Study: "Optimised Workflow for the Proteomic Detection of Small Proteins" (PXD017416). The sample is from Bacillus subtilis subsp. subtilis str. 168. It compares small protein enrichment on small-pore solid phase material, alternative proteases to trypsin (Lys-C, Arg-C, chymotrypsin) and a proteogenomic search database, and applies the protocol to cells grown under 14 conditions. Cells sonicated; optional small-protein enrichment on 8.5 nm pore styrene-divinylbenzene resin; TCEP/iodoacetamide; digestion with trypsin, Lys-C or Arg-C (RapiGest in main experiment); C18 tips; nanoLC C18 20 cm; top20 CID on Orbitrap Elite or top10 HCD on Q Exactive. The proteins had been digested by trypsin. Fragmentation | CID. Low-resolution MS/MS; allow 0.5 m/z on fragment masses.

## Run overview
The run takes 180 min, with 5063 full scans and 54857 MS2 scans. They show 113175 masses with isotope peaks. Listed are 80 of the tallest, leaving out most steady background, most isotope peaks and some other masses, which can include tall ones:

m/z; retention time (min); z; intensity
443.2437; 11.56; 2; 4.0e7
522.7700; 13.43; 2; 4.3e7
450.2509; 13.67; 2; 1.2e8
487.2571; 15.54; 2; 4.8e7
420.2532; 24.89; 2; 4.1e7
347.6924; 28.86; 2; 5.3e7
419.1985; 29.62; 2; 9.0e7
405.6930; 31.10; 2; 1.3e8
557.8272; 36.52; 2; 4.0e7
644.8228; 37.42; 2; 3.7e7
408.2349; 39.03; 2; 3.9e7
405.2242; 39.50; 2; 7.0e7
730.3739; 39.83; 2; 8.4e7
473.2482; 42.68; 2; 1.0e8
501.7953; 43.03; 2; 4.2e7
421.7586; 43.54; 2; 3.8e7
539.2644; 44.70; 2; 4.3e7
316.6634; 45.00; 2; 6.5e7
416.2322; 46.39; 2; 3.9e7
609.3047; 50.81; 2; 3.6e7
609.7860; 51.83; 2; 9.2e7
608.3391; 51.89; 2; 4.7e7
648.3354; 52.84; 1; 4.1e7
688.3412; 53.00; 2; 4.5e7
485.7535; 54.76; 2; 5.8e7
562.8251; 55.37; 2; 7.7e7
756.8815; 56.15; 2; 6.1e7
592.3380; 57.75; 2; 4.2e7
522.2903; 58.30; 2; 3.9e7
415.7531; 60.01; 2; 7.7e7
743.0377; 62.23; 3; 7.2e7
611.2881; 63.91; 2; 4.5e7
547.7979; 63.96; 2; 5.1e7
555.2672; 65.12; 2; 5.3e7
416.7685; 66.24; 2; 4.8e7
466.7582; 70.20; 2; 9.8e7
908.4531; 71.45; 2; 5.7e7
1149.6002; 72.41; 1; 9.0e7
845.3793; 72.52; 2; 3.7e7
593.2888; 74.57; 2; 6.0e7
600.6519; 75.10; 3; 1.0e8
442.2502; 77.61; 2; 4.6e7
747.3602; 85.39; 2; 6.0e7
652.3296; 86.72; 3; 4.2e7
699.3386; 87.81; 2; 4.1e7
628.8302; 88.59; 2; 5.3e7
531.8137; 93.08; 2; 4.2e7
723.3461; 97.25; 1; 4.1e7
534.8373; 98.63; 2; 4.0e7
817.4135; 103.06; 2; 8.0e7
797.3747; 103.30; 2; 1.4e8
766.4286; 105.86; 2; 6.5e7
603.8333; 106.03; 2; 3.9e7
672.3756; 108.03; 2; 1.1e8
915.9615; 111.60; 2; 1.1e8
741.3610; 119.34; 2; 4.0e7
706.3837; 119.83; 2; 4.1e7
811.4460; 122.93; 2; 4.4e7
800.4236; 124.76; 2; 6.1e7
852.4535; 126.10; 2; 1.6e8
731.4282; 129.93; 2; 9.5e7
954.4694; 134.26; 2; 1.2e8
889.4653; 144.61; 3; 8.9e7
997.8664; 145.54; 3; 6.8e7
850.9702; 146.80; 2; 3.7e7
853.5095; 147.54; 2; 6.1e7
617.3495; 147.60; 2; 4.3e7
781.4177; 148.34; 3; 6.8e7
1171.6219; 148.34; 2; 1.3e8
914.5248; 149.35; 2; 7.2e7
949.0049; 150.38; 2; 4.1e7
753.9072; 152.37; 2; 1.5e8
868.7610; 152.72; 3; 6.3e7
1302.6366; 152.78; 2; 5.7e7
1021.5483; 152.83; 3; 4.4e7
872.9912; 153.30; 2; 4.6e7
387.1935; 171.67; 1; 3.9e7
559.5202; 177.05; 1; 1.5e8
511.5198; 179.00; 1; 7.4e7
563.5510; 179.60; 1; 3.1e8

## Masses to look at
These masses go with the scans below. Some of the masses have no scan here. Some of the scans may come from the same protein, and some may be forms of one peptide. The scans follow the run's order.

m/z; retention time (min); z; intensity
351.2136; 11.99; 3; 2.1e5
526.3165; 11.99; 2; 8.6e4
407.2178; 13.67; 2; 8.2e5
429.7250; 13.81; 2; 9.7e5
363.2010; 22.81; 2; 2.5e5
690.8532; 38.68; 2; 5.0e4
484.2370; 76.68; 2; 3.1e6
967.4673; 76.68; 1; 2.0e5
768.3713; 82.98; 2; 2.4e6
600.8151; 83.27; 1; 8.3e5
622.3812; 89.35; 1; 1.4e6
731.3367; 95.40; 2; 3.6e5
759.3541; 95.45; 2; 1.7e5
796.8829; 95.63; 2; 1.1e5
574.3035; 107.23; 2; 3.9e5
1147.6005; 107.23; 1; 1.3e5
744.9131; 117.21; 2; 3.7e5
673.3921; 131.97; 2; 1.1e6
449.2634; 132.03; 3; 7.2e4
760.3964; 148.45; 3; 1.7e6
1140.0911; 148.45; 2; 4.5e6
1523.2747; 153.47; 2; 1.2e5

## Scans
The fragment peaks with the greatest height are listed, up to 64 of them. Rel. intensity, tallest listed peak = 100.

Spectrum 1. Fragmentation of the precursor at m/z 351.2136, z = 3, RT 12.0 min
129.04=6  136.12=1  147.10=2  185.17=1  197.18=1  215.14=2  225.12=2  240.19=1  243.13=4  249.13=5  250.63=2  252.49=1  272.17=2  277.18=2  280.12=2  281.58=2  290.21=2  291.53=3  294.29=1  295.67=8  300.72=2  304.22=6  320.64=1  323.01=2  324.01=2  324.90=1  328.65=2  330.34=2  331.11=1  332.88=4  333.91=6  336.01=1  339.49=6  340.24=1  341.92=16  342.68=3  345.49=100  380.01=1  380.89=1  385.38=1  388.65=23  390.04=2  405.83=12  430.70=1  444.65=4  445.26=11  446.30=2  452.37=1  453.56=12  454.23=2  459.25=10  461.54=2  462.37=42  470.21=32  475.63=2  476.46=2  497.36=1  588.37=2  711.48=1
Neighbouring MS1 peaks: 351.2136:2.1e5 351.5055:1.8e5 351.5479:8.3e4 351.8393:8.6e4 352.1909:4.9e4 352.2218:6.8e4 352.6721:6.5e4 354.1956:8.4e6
Plausible peptides:
- KLVEHGLQK (0.99)
From: Surfactin synthase subunit 2 (srfAB, Q04747)
Assigned peaks: 345.49 = parent-H2O^3+, 462.37 = y8^2+, 470.21 = b4, 405.83 = y7^2+, 453.56 = b8^2+ or y8-H2O^2+, 445.26 = y4, 295.67 = b5-NH3^2+ or b5-H2O^2+, 129.04 = y1-H2O, 304.22 = b5^2+, 332.88 = b6^2+, 291.53 = y5^2+, 446.30 = y4 isotope

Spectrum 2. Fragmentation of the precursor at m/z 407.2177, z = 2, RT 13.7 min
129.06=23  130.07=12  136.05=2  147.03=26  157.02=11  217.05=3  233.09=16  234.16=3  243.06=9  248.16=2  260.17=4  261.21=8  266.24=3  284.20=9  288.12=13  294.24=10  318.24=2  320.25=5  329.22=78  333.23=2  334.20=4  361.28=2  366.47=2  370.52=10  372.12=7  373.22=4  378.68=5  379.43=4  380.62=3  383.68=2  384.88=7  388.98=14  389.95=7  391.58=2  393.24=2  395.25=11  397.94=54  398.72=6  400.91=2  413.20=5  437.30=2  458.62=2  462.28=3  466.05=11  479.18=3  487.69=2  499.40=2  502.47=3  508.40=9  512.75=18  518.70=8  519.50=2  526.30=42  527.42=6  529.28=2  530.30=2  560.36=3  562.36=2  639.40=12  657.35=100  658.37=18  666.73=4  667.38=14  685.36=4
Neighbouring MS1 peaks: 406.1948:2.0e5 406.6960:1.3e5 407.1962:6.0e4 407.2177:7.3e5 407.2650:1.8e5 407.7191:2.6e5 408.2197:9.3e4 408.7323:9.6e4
Plausible peptides:
- GVMIEHK (0.99)
From: Surfactin synthase subunit 2 (srfAB, Q04747)
Assigned peaks: 657.35 = y5, 329.22 = y5^2+, 397.94 = parent-H2O^2+, 526.30 = y4, 147.03 = y1, 129.06 = a2 or y1-H2O, 658.37 = y5 isotope, 667.38 = b6, 288.12 = b3, 639.40 = y5-H2O or a6, 395.25 = y3-H2O, 157.02 = b2, 284.20 = y2, 527.42 = y4 isotope, 413.20 = y3, 260.17 = a3, 266.24 = y2-H2O, 530.30 = b5

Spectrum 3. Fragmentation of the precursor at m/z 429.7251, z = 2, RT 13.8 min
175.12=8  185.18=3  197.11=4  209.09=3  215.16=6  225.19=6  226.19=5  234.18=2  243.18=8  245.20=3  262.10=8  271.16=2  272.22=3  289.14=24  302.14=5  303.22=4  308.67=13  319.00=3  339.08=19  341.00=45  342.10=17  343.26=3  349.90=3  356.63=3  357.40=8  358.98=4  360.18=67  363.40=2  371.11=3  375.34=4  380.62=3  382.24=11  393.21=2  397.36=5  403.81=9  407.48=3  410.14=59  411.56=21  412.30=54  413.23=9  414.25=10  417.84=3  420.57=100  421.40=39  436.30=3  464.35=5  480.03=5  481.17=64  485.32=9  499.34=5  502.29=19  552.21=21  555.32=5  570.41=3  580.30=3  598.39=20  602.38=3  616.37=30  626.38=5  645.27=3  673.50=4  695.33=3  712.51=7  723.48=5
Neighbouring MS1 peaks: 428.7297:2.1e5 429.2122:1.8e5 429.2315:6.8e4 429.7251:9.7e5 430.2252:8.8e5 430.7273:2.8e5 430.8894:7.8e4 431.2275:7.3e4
Plausible peptides:
- ELNAAANR (0.99)
From: Surfactin synthase subunit 2 (srfAB, Q04747)
Assigned peaks: 420.57 = parent-H2O^2+, 360.18 = y3, 481.17 = b5-H2O, 410.14 = b4-H2O, 616.37 = y6, 289.14 = y2, 552.21 = b6-H2O, 502.29 = y5, 339.08 = b3-H2O, 308.67 = y6^2+, 414.25 = y4-NH3, 485.32 = y5-NH3, 175.12 = y1, 243.18 = b2, 215.16 = a2, 225.19 = b2-H2O, 499.34 = b5, 570.41 = b6, 271.16 = y2-H2O

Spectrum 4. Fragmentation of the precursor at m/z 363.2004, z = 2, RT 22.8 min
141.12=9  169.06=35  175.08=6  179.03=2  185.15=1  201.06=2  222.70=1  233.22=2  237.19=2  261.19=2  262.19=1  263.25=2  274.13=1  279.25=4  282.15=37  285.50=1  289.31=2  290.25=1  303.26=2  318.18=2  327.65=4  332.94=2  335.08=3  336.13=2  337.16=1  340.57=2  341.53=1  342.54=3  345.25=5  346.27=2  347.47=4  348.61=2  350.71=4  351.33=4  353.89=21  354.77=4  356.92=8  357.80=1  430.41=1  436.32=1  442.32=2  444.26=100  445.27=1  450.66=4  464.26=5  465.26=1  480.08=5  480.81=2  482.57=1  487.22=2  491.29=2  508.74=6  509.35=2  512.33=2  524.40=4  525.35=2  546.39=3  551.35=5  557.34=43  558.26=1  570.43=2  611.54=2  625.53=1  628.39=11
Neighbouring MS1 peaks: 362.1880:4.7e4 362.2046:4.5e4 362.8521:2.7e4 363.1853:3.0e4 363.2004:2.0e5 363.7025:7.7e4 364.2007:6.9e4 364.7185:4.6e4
Plausible peptides:
- PALPGDR (0.99)
From: Surfactin synthase subunit 2 (srfAB, Q04747)
Assigned peaks: 444.26 = y4, 557.34 = y5, 282.15 = b3, 169.06 = b2, 353.89 = parent-H2O^2+, 628.39 = y6, 141.12 = a2, 175.08 = y1, 551.35 = b6, 279.25 = y5^2+, 558.26 = y5 isotope, 445.27 = y4 isotope

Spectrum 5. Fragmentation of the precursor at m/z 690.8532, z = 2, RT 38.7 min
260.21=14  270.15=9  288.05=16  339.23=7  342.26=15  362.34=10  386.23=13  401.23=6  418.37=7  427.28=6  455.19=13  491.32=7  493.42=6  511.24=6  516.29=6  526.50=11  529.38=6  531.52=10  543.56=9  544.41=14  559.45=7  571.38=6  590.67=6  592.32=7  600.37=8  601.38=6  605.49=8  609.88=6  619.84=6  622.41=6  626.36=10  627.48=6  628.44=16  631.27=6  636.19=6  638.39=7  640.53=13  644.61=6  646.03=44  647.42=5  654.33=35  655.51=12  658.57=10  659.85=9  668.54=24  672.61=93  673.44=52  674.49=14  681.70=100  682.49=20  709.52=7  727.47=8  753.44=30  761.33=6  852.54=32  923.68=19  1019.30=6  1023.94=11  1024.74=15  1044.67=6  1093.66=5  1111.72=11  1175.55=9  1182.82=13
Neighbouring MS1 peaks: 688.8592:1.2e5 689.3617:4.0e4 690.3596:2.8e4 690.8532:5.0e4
Plausible peptides: none found

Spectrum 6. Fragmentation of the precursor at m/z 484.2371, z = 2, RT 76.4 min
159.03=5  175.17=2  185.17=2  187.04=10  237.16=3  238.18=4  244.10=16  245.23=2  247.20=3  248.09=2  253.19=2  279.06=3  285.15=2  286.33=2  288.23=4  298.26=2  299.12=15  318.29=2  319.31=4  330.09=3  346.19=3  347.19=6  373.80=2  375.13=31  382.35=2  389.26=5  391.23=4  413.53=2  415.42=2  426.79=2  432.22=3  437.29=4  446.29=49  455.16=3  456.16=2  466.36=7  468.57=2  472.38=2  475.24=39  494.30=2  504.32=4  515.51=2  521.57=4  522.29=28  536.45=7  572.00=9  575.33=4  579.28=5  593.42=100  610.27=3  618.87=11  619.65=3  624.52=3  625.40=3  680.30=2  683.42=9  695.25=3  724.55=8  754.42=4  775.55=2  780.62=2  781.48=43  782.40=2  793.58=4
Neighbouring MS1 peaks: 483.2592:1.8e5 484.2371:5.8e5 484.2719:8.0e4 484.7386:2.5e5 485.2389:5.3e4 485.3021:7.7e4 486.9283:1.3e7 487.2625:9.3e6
Plausible peptides:
- DAGMFGTLR (0.99)
From: Surfactin synthase subunit 2 (srfAB, Q04747)
Assigned peaks: 593.42 = y5, 446.29 = y4, 781.48 = y7, 475.24 = parent-H2O^2+, 375.13 = b4, 522.29 = b5, 244.10 = b3, 187.04 = b2, 347.19 = a4, 389.26 = y3, 579.28 = b6, 159.03 = a2, 391.23 = y7^2+, 575.33 = y5-H2O, 504.32 = b5-H2O, 288.23 = y2, 782.40 = y7 isotope, 426.79 = y8^2+, 494.30 = a5, 175.17 = y1, 680.30 = b7

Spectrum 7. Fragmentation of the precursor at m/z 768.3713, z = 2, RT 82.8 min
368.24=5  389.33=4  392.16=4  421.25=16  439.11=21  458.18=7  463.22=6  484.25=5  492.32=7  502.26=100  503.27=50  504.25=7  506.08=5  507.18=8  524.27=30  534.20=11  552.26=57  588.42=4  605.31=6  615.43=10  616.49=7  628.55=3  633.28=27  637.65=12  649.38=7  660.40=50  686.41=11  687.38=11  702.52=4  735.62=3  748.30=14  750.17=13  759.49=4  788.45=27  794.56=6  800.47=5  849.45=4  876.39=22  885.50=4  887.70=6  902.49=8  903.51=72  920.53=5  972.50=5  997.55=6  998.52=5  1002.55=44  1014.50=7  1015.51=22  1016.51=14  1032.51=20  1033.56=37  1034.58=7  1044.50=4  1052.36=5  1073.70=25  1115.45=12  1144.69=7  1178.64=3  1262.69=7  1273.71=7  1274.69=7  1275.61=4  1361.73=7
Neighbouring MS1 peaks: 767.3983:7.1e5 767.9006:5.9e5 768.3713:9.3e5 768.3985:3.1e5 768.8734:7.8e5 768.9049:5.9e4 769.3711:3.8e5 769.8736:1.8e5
Plausible peptides:
- MMEAAVDQPAAFVR (0.99)
From: Surfactin synthase subunit 2 (srfAB, Q04747)
Assigned peaks: 502.26 = y9^2+, 903.51 = y8, 660.40 = y6, 1002.55 = y9, 633.28 = b6, 788.45 = y7, 1073.70 = y10, 876.39 = b8, 421.25 = y3, 748.30 = b7, 1115.45 = b11, 637.65 = y12^2+, 534.20 = b5, 1361.73 = b13, 1273.71 = y12, 492.32 = y4, 1144.69 = y11, 1262.69 = b12, 605.31 = a6, 463.22 = b4, 392.16 = b3, 1044.50 = b10, 885.50 = y8-H2O, 759.49 = parent-H2O^2+

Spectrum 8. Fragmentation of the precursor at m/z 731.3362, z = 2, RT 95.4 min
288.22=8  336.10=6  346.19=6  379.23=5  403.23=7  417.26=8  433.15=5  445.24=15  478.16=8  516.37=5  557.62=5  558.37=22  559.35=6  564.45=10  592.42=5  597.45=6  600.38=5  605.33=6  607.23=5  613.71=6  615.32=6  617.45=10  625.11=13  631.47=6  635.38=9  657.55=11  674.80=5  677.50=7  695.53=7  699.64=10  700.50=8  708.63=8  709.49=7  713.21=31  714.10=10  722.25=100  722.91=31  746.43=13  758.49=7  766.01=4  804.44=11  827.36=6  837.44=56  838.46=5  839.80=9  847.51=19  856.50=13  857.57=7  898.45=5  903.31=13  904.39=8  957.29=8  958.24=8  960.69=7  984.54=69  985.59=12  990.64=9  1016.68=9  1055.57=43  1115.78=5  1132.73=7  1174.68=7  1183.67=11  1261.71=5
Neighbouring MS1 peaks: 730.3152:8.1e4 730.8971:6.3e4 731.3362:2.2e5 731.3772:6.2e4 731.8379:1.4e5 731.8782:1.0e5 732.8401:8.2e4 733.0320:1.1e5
Plausible peptides:
- YN(+0.98)GAAFDSAFIER (0.95)
From: Surfactin synthase subunit 2 (srfAB, Q04747)
Assigned peaks: 984.54 = y8, 837.44 = y7, 1055.57 = y9, 985.59 = y8 isotope, 1183.67 = y11, 617.45 = y5-H2O, 564.45 = y4, 635.38 = y5, 417.26 = y3, 478.16 = b5, 336.10 = b3, 827.36 = b8, 607.23 = b6-H2O, 379.23 = a4, 592.42 = y11^2+, 838.46 = y7 isotope, 898.45 = b9

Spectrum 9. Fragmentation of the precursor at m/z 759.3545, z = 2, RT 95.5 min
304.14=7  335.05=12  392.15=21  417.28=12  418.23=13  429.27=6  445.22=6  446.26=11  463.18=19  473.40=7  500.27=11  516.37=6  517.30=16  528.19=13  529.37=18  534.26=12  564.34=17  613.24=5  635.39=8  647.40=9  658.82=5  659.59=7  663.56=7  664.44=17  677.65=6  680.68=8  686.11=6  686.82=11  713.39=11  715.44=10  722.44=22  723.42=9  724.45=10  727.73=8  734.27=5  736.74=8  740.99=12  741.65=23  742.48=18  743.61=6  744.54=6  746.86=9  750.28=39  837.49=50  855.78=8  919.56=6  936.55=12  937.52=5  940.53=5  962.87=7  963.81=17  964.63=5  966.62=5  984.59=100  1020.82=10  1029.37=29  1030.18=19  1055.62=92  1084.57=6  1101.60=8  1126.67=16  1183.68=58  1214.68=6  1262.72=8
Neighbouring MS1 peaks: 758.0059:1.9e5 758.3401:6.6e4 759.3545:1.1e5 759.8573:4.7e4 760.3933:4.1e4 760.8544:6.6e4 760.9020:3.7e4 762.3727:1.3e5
Plausible peptides: unassigned

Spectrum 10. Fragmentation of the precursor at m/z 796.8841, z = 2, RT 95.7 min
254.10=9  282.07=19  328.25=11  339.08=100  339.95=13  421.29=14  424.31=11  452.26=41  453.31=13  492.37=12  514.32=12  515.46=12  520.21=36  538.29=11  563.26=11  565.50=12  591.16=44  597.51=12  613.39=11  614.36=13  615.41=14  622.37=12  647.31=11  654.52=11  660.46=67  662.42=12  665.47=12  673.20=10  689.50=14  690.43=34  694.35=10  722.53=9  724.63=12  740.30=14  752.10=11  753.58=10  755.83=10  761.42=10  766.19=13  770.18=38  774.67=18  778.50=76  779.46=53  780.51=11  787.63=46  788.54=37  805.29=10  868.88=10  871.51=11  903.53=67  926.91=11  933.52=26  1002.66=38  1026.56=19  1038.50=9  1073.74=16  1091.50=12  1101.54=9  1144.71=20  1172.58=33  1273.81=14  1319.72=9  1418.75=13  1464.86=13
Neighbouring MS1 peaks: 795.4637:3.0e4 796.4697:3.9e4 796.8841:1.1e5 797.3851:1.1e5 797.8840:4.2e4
Relative to scan 7, this peptide measures about 57.03 Da heavier. Recurring here: scan 7's y4, y6, y7, y8, y9, y10, y11 and y12. Moved by the same mass: scan 7's b4 to 520.21, b5 to 591.16, b6 to 690.43, b7 to 805.29, b8 to 933.52.
Plausible peptides:
- (+57.02)-MMEAAVDQPAAFVR (0.70)
From: Surfactin synthase subunit 2 (srfAB, Q04747), if the peptide is right
Assigned peaks: 660.46 = y6, 903.53 = y8, 787.63 = parent-H2O^2+, 591.16 = b5, 452.26 = y8^2+, 1002.66 = y9, 788.54 = y7, 520.21 = b4, 690.43 = b6, 1172.58 = b11, 933.52 = b8, 1144.71 = y11, 1073.74 = y10, 421.29 = a3 or y3, 1273.81 = y12, 1418.75 = b13, 662.42 = a6, 492.37 = y4, 563.26 = a5 or y5, 805.29 = b7, 1319.72 = b12, 1101.54 = b10

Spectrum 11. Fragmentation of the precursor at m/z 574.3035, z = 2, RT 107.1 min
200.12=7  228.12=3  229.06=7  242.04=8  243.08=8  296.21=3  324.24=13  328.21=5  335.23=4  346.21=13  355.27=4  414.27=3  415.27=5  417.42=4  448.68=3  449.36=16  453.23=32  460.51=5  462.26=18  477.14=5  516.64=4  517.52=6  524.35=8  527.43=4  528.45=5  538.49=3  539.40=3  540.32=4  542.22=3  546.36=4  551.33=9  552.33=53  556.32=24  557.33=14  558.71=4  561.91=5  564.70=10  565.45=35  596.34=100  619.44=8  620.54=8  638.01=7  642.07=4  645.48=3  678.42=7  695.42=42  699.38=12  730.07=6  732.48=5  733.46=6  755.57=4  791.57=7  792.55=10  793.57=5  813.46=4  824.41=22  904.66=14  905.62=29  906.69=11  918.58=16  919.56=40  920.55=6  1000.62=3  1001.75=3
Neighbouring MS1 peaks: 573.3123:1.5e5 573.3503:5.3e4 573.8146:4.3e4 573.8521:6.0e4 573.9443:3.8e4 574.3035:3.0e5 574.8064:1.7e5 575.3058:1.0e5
Plausible peptides:
- (-17.03)-QIVEVFNSTK (0.99)
From: Surfactin synthase subunit 2 (srfAB, Q04747)
Assigned peaks: 596.34 = y5, 552.33 = b5, 695.42 = y6, 565.45 = parent-H2O^2+, 453.23 = b4, 824.41 = y7, 462.26 = y8^2+, 449.36 = y4, 324.24 = b3, 699.38 = b6, 524.35 = a5, 678.42 = y6-NH3, 813.46 = b7, 335.23 = y3, 296.21 = a3

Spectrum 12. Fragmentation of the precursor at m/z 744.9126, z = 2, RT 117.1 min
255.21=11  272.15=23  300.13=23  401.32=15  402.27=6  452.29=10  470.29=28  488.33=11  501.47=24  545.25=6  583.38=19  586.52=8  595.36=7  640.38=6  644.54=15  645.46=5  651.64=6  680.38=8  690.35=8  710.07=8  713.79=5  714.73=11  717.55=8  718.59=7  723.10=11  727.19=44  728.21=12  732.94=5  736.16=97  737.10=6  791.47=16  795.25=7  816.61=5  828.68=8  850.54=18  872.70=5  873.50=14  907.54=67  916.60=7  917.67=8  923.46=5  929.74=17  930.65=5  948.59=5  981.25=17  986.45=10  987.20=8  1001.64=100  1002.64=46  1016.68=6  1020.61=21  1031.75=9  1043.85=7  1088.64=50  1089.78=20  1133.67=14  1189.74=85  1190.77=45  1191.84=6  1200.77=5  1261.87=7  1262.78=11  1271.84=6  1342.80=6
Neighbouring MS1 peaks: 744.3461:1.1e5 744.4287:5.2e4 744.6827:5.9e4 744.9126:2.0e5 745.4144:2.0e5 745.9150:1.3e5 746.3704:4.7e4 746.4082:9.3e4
Plausible peptides:
- WLTSPLFNQLAAK (0.99)
From: Surfactin synthase subunit 2 (srfAB, Q04747)
Assigned peaks: 1001.64 = y9, 736.16 = parent-H2O^2+, 1189.74 = y11, 1088.64 = y10, 1002.64 = y9 isotope, 1190.77 = y11 isotope, 470.29 = b4-H2O, 501.47 = y9^2+, 272.15 = a2 or y3-NH3, 300.13 = b2, 1089.78 = y10 isotope, 791.47 = y7, 644.54 = y6, 401.32 = b3, 488.33 = b4, 680.38 = b6-H2O, 586.52 = y11-H2O^2+, 595.36 = y11^2+, 1271.84 = b11, 1342.80 = b12, 1200.77 = b10, 645.46 = y6 isotope

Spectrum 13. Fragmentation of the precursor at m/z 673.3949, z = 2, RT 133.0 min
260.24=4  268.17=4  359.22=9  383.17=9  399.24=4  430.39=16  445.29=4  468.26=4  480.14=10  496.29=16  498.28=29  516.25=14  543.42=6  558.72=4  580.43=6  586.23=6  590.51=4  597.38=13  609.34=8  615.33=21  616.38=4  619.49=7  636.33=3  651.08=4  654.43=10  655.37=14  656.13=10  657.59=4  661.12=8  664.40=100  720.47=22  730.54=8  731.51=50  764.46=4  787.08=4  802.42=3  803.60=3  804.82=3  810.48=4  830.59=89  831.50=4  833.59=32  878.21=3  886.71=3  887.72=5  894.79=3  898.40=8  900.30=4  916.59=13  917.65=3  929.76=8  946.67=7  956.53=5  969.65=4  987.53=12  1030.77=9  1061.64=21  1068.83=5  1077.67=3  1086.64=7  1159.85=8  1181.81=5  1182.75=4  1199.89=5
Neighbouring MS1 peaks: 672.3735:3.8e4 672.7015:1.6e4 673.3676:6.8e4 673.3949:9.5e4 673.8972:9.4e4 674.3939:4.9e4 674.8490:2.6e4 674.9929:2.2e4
Plausible peptides:
- SVETVVGMLAVLK (0.99)
From: Surfactin synthase subunit 2 (srfAB, Q04747)
Assigned peaks: 664.40 = parent-H2O^2+, 830.59 = y8, 731.51 = y7, 498.28 = b5-H2O, 615.33 = b6, 430.39 = y4, 516.25 = b5, 597.38 = b6-H2O, 916.59 = b9, 987.53 = b10, 654.43 = b7-H2O, 359.22 = y3, 1030.77 = y10, 1159.85 = y11, 898.40 = b9-H2O, 929.76 = y9, 1086.64 = b11, 543.42 = y5, 580.43 = y11^2+, 1181.81 = b12-H2O, 1199.89 = b12, 260.24 = y2, 399.24 = b4-H2O, 616.38 = b6 isotope, 831.50 = y8 isotope, 1182.75 = b12-H2O isotope, 969.65 = b10-H2O, 917.65 = b9 isotope

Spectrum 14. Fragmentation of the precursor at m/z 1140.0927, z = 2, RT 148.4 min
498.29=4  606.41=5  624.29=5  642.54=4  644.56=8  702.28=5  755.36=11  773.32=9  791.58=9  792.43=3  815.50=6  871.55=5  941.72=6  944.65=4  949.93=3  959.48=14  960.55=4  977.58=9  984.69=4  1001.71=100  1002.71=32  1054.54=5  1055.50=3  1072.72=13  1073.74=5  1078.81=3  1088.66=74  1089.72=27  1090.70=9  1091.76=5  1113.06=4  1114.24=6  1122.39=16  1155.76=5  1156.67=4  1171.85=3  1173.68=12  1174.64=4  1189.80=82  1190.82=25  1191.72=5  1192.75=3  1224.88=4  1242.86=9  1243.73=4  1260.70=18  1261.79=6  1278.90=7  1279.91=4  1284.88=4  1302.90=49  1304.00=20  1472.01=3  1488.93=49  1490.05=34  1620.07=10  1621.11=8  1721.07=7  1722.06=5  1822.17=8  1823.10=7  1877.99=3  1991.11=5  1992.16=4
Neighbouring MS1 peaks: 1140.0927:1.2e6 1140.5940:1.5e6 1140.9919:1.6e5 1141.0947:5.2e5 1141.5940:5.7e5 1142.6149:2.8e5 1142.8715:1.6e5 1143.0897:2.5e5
Against scan 12, this peptide measures about 790.36 Da heavier. Shared peaks include scan 12's y6, y9, y10 and y11. Shifted by that mass: that scan's b2 to 1090.70 (b9 here), b3 to 1191.72 (b10 here), b10 to 1991.11 (b17 here).
Plausible peptides:
- EQSITTMWLTSPLFNQLAAK (0.99)
From: Surfactin synthase subunit 2 (srfAB, Q04747)
Assigned peaks: 1001.71 = y9, 1189.80 = y11, 1088.66 = y10, 1488.93 = y13, 1302.90 = y12, 1490.05 = y13 isotope, 1002.71 = y9 isotope, 1089.72 = y10 isotope, 1190.82 = y11 isotope, 1304.00 = y12 isotope, 1260.70 = b11-H2O, 959.48 = b8-H2O, 1072.72 = b9-H2O, 1173.68 = b10-H2O, 1620.07 = y14, 791.58 = y7 or b7, 977.58 = b8, 1090.70 = b9, 1621.11 = y14 isotope, 1822.17 = y16, 644.56 = y6, 1823.10 = y16 isotope, 1721.07 = y15, 1191.72 = b10, 1991.11 = b17, 1091.76 = b9 isotope, 1284.88 = y12-H2O, 642.54 = b6-H2O, 984.69 = y9-NH3, 1992.16 = b17 isotope, 1877.99 = b16, 1192.75 = b10 isotope, 1171.85 = y11-H2O

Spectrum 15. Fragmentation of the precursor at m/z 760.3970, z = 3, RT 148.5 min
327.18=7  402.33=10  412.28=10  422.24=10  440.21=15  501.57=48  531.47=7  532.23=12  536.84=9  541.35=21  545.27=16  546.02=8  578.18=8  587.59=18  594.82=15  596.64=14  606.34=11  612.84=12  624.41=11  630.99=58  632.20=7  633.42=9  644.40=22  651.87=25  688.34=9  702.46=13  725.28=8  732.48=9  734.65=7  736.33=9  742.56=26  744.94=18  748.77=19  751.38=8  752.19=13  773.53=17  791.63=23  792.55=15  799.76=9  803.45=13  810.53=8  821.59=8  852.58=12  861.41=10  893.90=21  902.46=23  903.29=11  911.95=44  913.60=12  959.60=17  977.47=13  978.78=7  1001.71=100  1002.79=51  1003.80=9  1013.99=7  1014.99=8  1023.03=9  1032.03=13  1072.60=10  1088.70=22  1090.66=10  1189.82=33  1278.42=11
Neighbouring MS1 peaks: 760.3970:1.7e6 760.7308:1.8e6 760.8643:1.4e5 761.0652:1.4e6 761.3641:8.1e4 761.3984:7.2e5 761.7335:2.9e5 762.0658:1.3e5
Same neutral mass as scan 14, in a different charge state and at about the same time. Shared peaks include that scan's b8, b9, y6, y9, y10 and y11.
Plausible peptides:
- EQSITTMWLTSPLFNQLAAK (0.99)
From: Surfactin synthase subunit 2 (srfAB, Q04747)
Assigned peaks: 1001.71 = y9, 630.99 = b11-H2O^2+, 1002.79 = y9 isotope, 501.57 = y9^2+, 911.95 = y16^2+, 1189.82 = y11, 651.87 = y12^2+, 791.63 = y7 or b7, 1088.70 = y10, 644.40 = y6, 541.35 = b5-H2O, 744.94 = b13^2+ or y13^2+, 773.53 = y7-H2O or b7-H2O, 545.27 = y10^2+, 596.64 = b10^2+, 977.47 = b8, 861.41 = y15^2+, 1072.60 = b9-H2O, 1090.66 = b9, 402.33 = y4, 810.53 = y14^2+, 531.47 = a5, 327.18 = b3-H2O

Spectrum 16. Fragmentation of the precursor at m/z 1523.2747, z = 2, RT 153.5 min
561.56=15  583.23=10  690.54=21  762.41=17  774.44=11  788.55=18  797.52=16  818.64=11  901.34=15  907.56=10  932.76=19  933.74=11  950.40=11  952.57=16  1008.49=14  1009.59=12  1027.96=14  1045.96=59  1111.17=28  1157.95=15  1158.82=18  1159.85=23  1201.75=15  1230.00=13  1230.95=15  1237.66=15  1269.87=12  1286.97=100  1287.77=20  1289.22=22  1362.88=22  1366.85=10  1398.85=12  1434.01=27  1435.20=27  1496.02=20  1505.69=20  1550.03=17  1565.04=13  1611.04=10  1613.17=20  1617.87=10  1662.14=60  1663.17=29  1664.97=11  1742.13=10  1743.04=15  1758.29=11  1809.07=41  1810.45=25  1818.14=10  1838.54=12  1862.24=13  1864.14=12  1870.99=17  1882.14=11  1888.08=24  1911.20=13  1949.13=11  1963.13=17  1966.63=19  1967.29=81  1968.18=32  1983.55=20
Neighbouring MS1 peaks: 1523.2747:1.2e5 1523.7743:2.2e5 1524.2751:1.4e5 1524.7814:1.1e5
Plausible peptides:
- MAQTGAVSFDAGTFEVFGALLNGAALYPVK (0.90)
From: Surfactin synthase subunit 2 (srfAB, Q04747)
Assigned peaks: 1286.97 = y13, 1967.29 = y19, 1662.14 = y16, 1045.96 = y10, 1809.07 = y17, 1968.18 = y19 isotope, 1663.17 = y16 isotope, 1434.01 = y14, 1435.20 = y14 isotope, 1888.08 = b19, 690.54 = y6, 1287.77 = y13 isotope, 932.76 = y9, 1158.82 = y11, 1870.99 = b19-NH3, 1237.66 = b13, 1743.04 = b17-NH3, 1008.49 = b10, 1230.00 = y12, 1269.87 = y13-NH3, 933.74 = y9 isotope, 818.64 = y8, 1742.13 = b17-H2O, 1366.85 = b14-H2O

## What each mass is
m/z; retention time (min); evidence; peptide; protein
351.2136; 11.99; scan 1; KLVEHGLQK; srfAB
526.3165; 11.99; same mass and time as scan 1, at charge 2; KLVEHGLQK; srfAB
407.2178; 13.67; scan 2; GVMIEHK; srfAB
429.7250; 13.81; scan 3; ELNAAANR; srfAB
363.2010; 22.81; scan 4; PALPGDR; srfAB
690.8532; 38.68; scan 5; unknown; -
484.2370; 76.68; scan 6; DAGMFGTLR; srfAB
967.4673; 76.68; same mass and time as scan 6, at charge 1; DAGMFGTLR; srfAB
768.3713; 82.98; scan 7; MMEAAVDQPAAFVR; srfAB
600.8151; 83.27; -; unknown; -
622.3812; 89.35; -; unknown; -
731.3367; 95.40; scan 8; YN(+0.98)GAAFDSAFIER; srfAB
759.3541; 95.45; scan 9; unknown; -
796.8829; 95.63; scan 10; (+57.02)-MMEAAVDQPAAFVR (uncertain); srfAB, if the peptide is right
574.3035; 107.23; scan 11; (-17.03)-QIVEVFNSTK; srfAB
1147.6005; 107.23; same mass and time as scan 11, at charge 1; (-17.03)-QIVEVFNSTK; srfAB
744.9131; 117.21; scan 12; WLTSPLFNQLAAK; srfAB
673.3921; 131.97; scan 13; SVETVVGMLAVLK; srfAB
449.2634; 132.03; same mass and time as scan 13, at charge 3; SVETVVGMLAVLK; srfAB
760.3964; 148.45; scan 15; EQSITTMWLTSPLFNQLAAK; srfAB
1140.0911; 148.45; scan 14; EQSITTMWLTSPLFNQLAAK; srfAB
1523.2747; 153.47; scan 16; MAQTGAVSFDAGTFEVFGALLNGAALYPVK; srfAB

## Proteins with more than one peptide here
- Scans 1, 2, 3, 4, 6, 7, 8, 11, 12, 13, 14, 15 and 16: 12 peptides of Surfactin synthase subunit 2 (srfAB, Q04747). These scans cover residues 404-416, 424-437, 449-458, 495-502, 506-514, 525-537, 547-553, 623-629, 649-678 and 694-722 of its 3583 residues. Scan 10 may belong here too.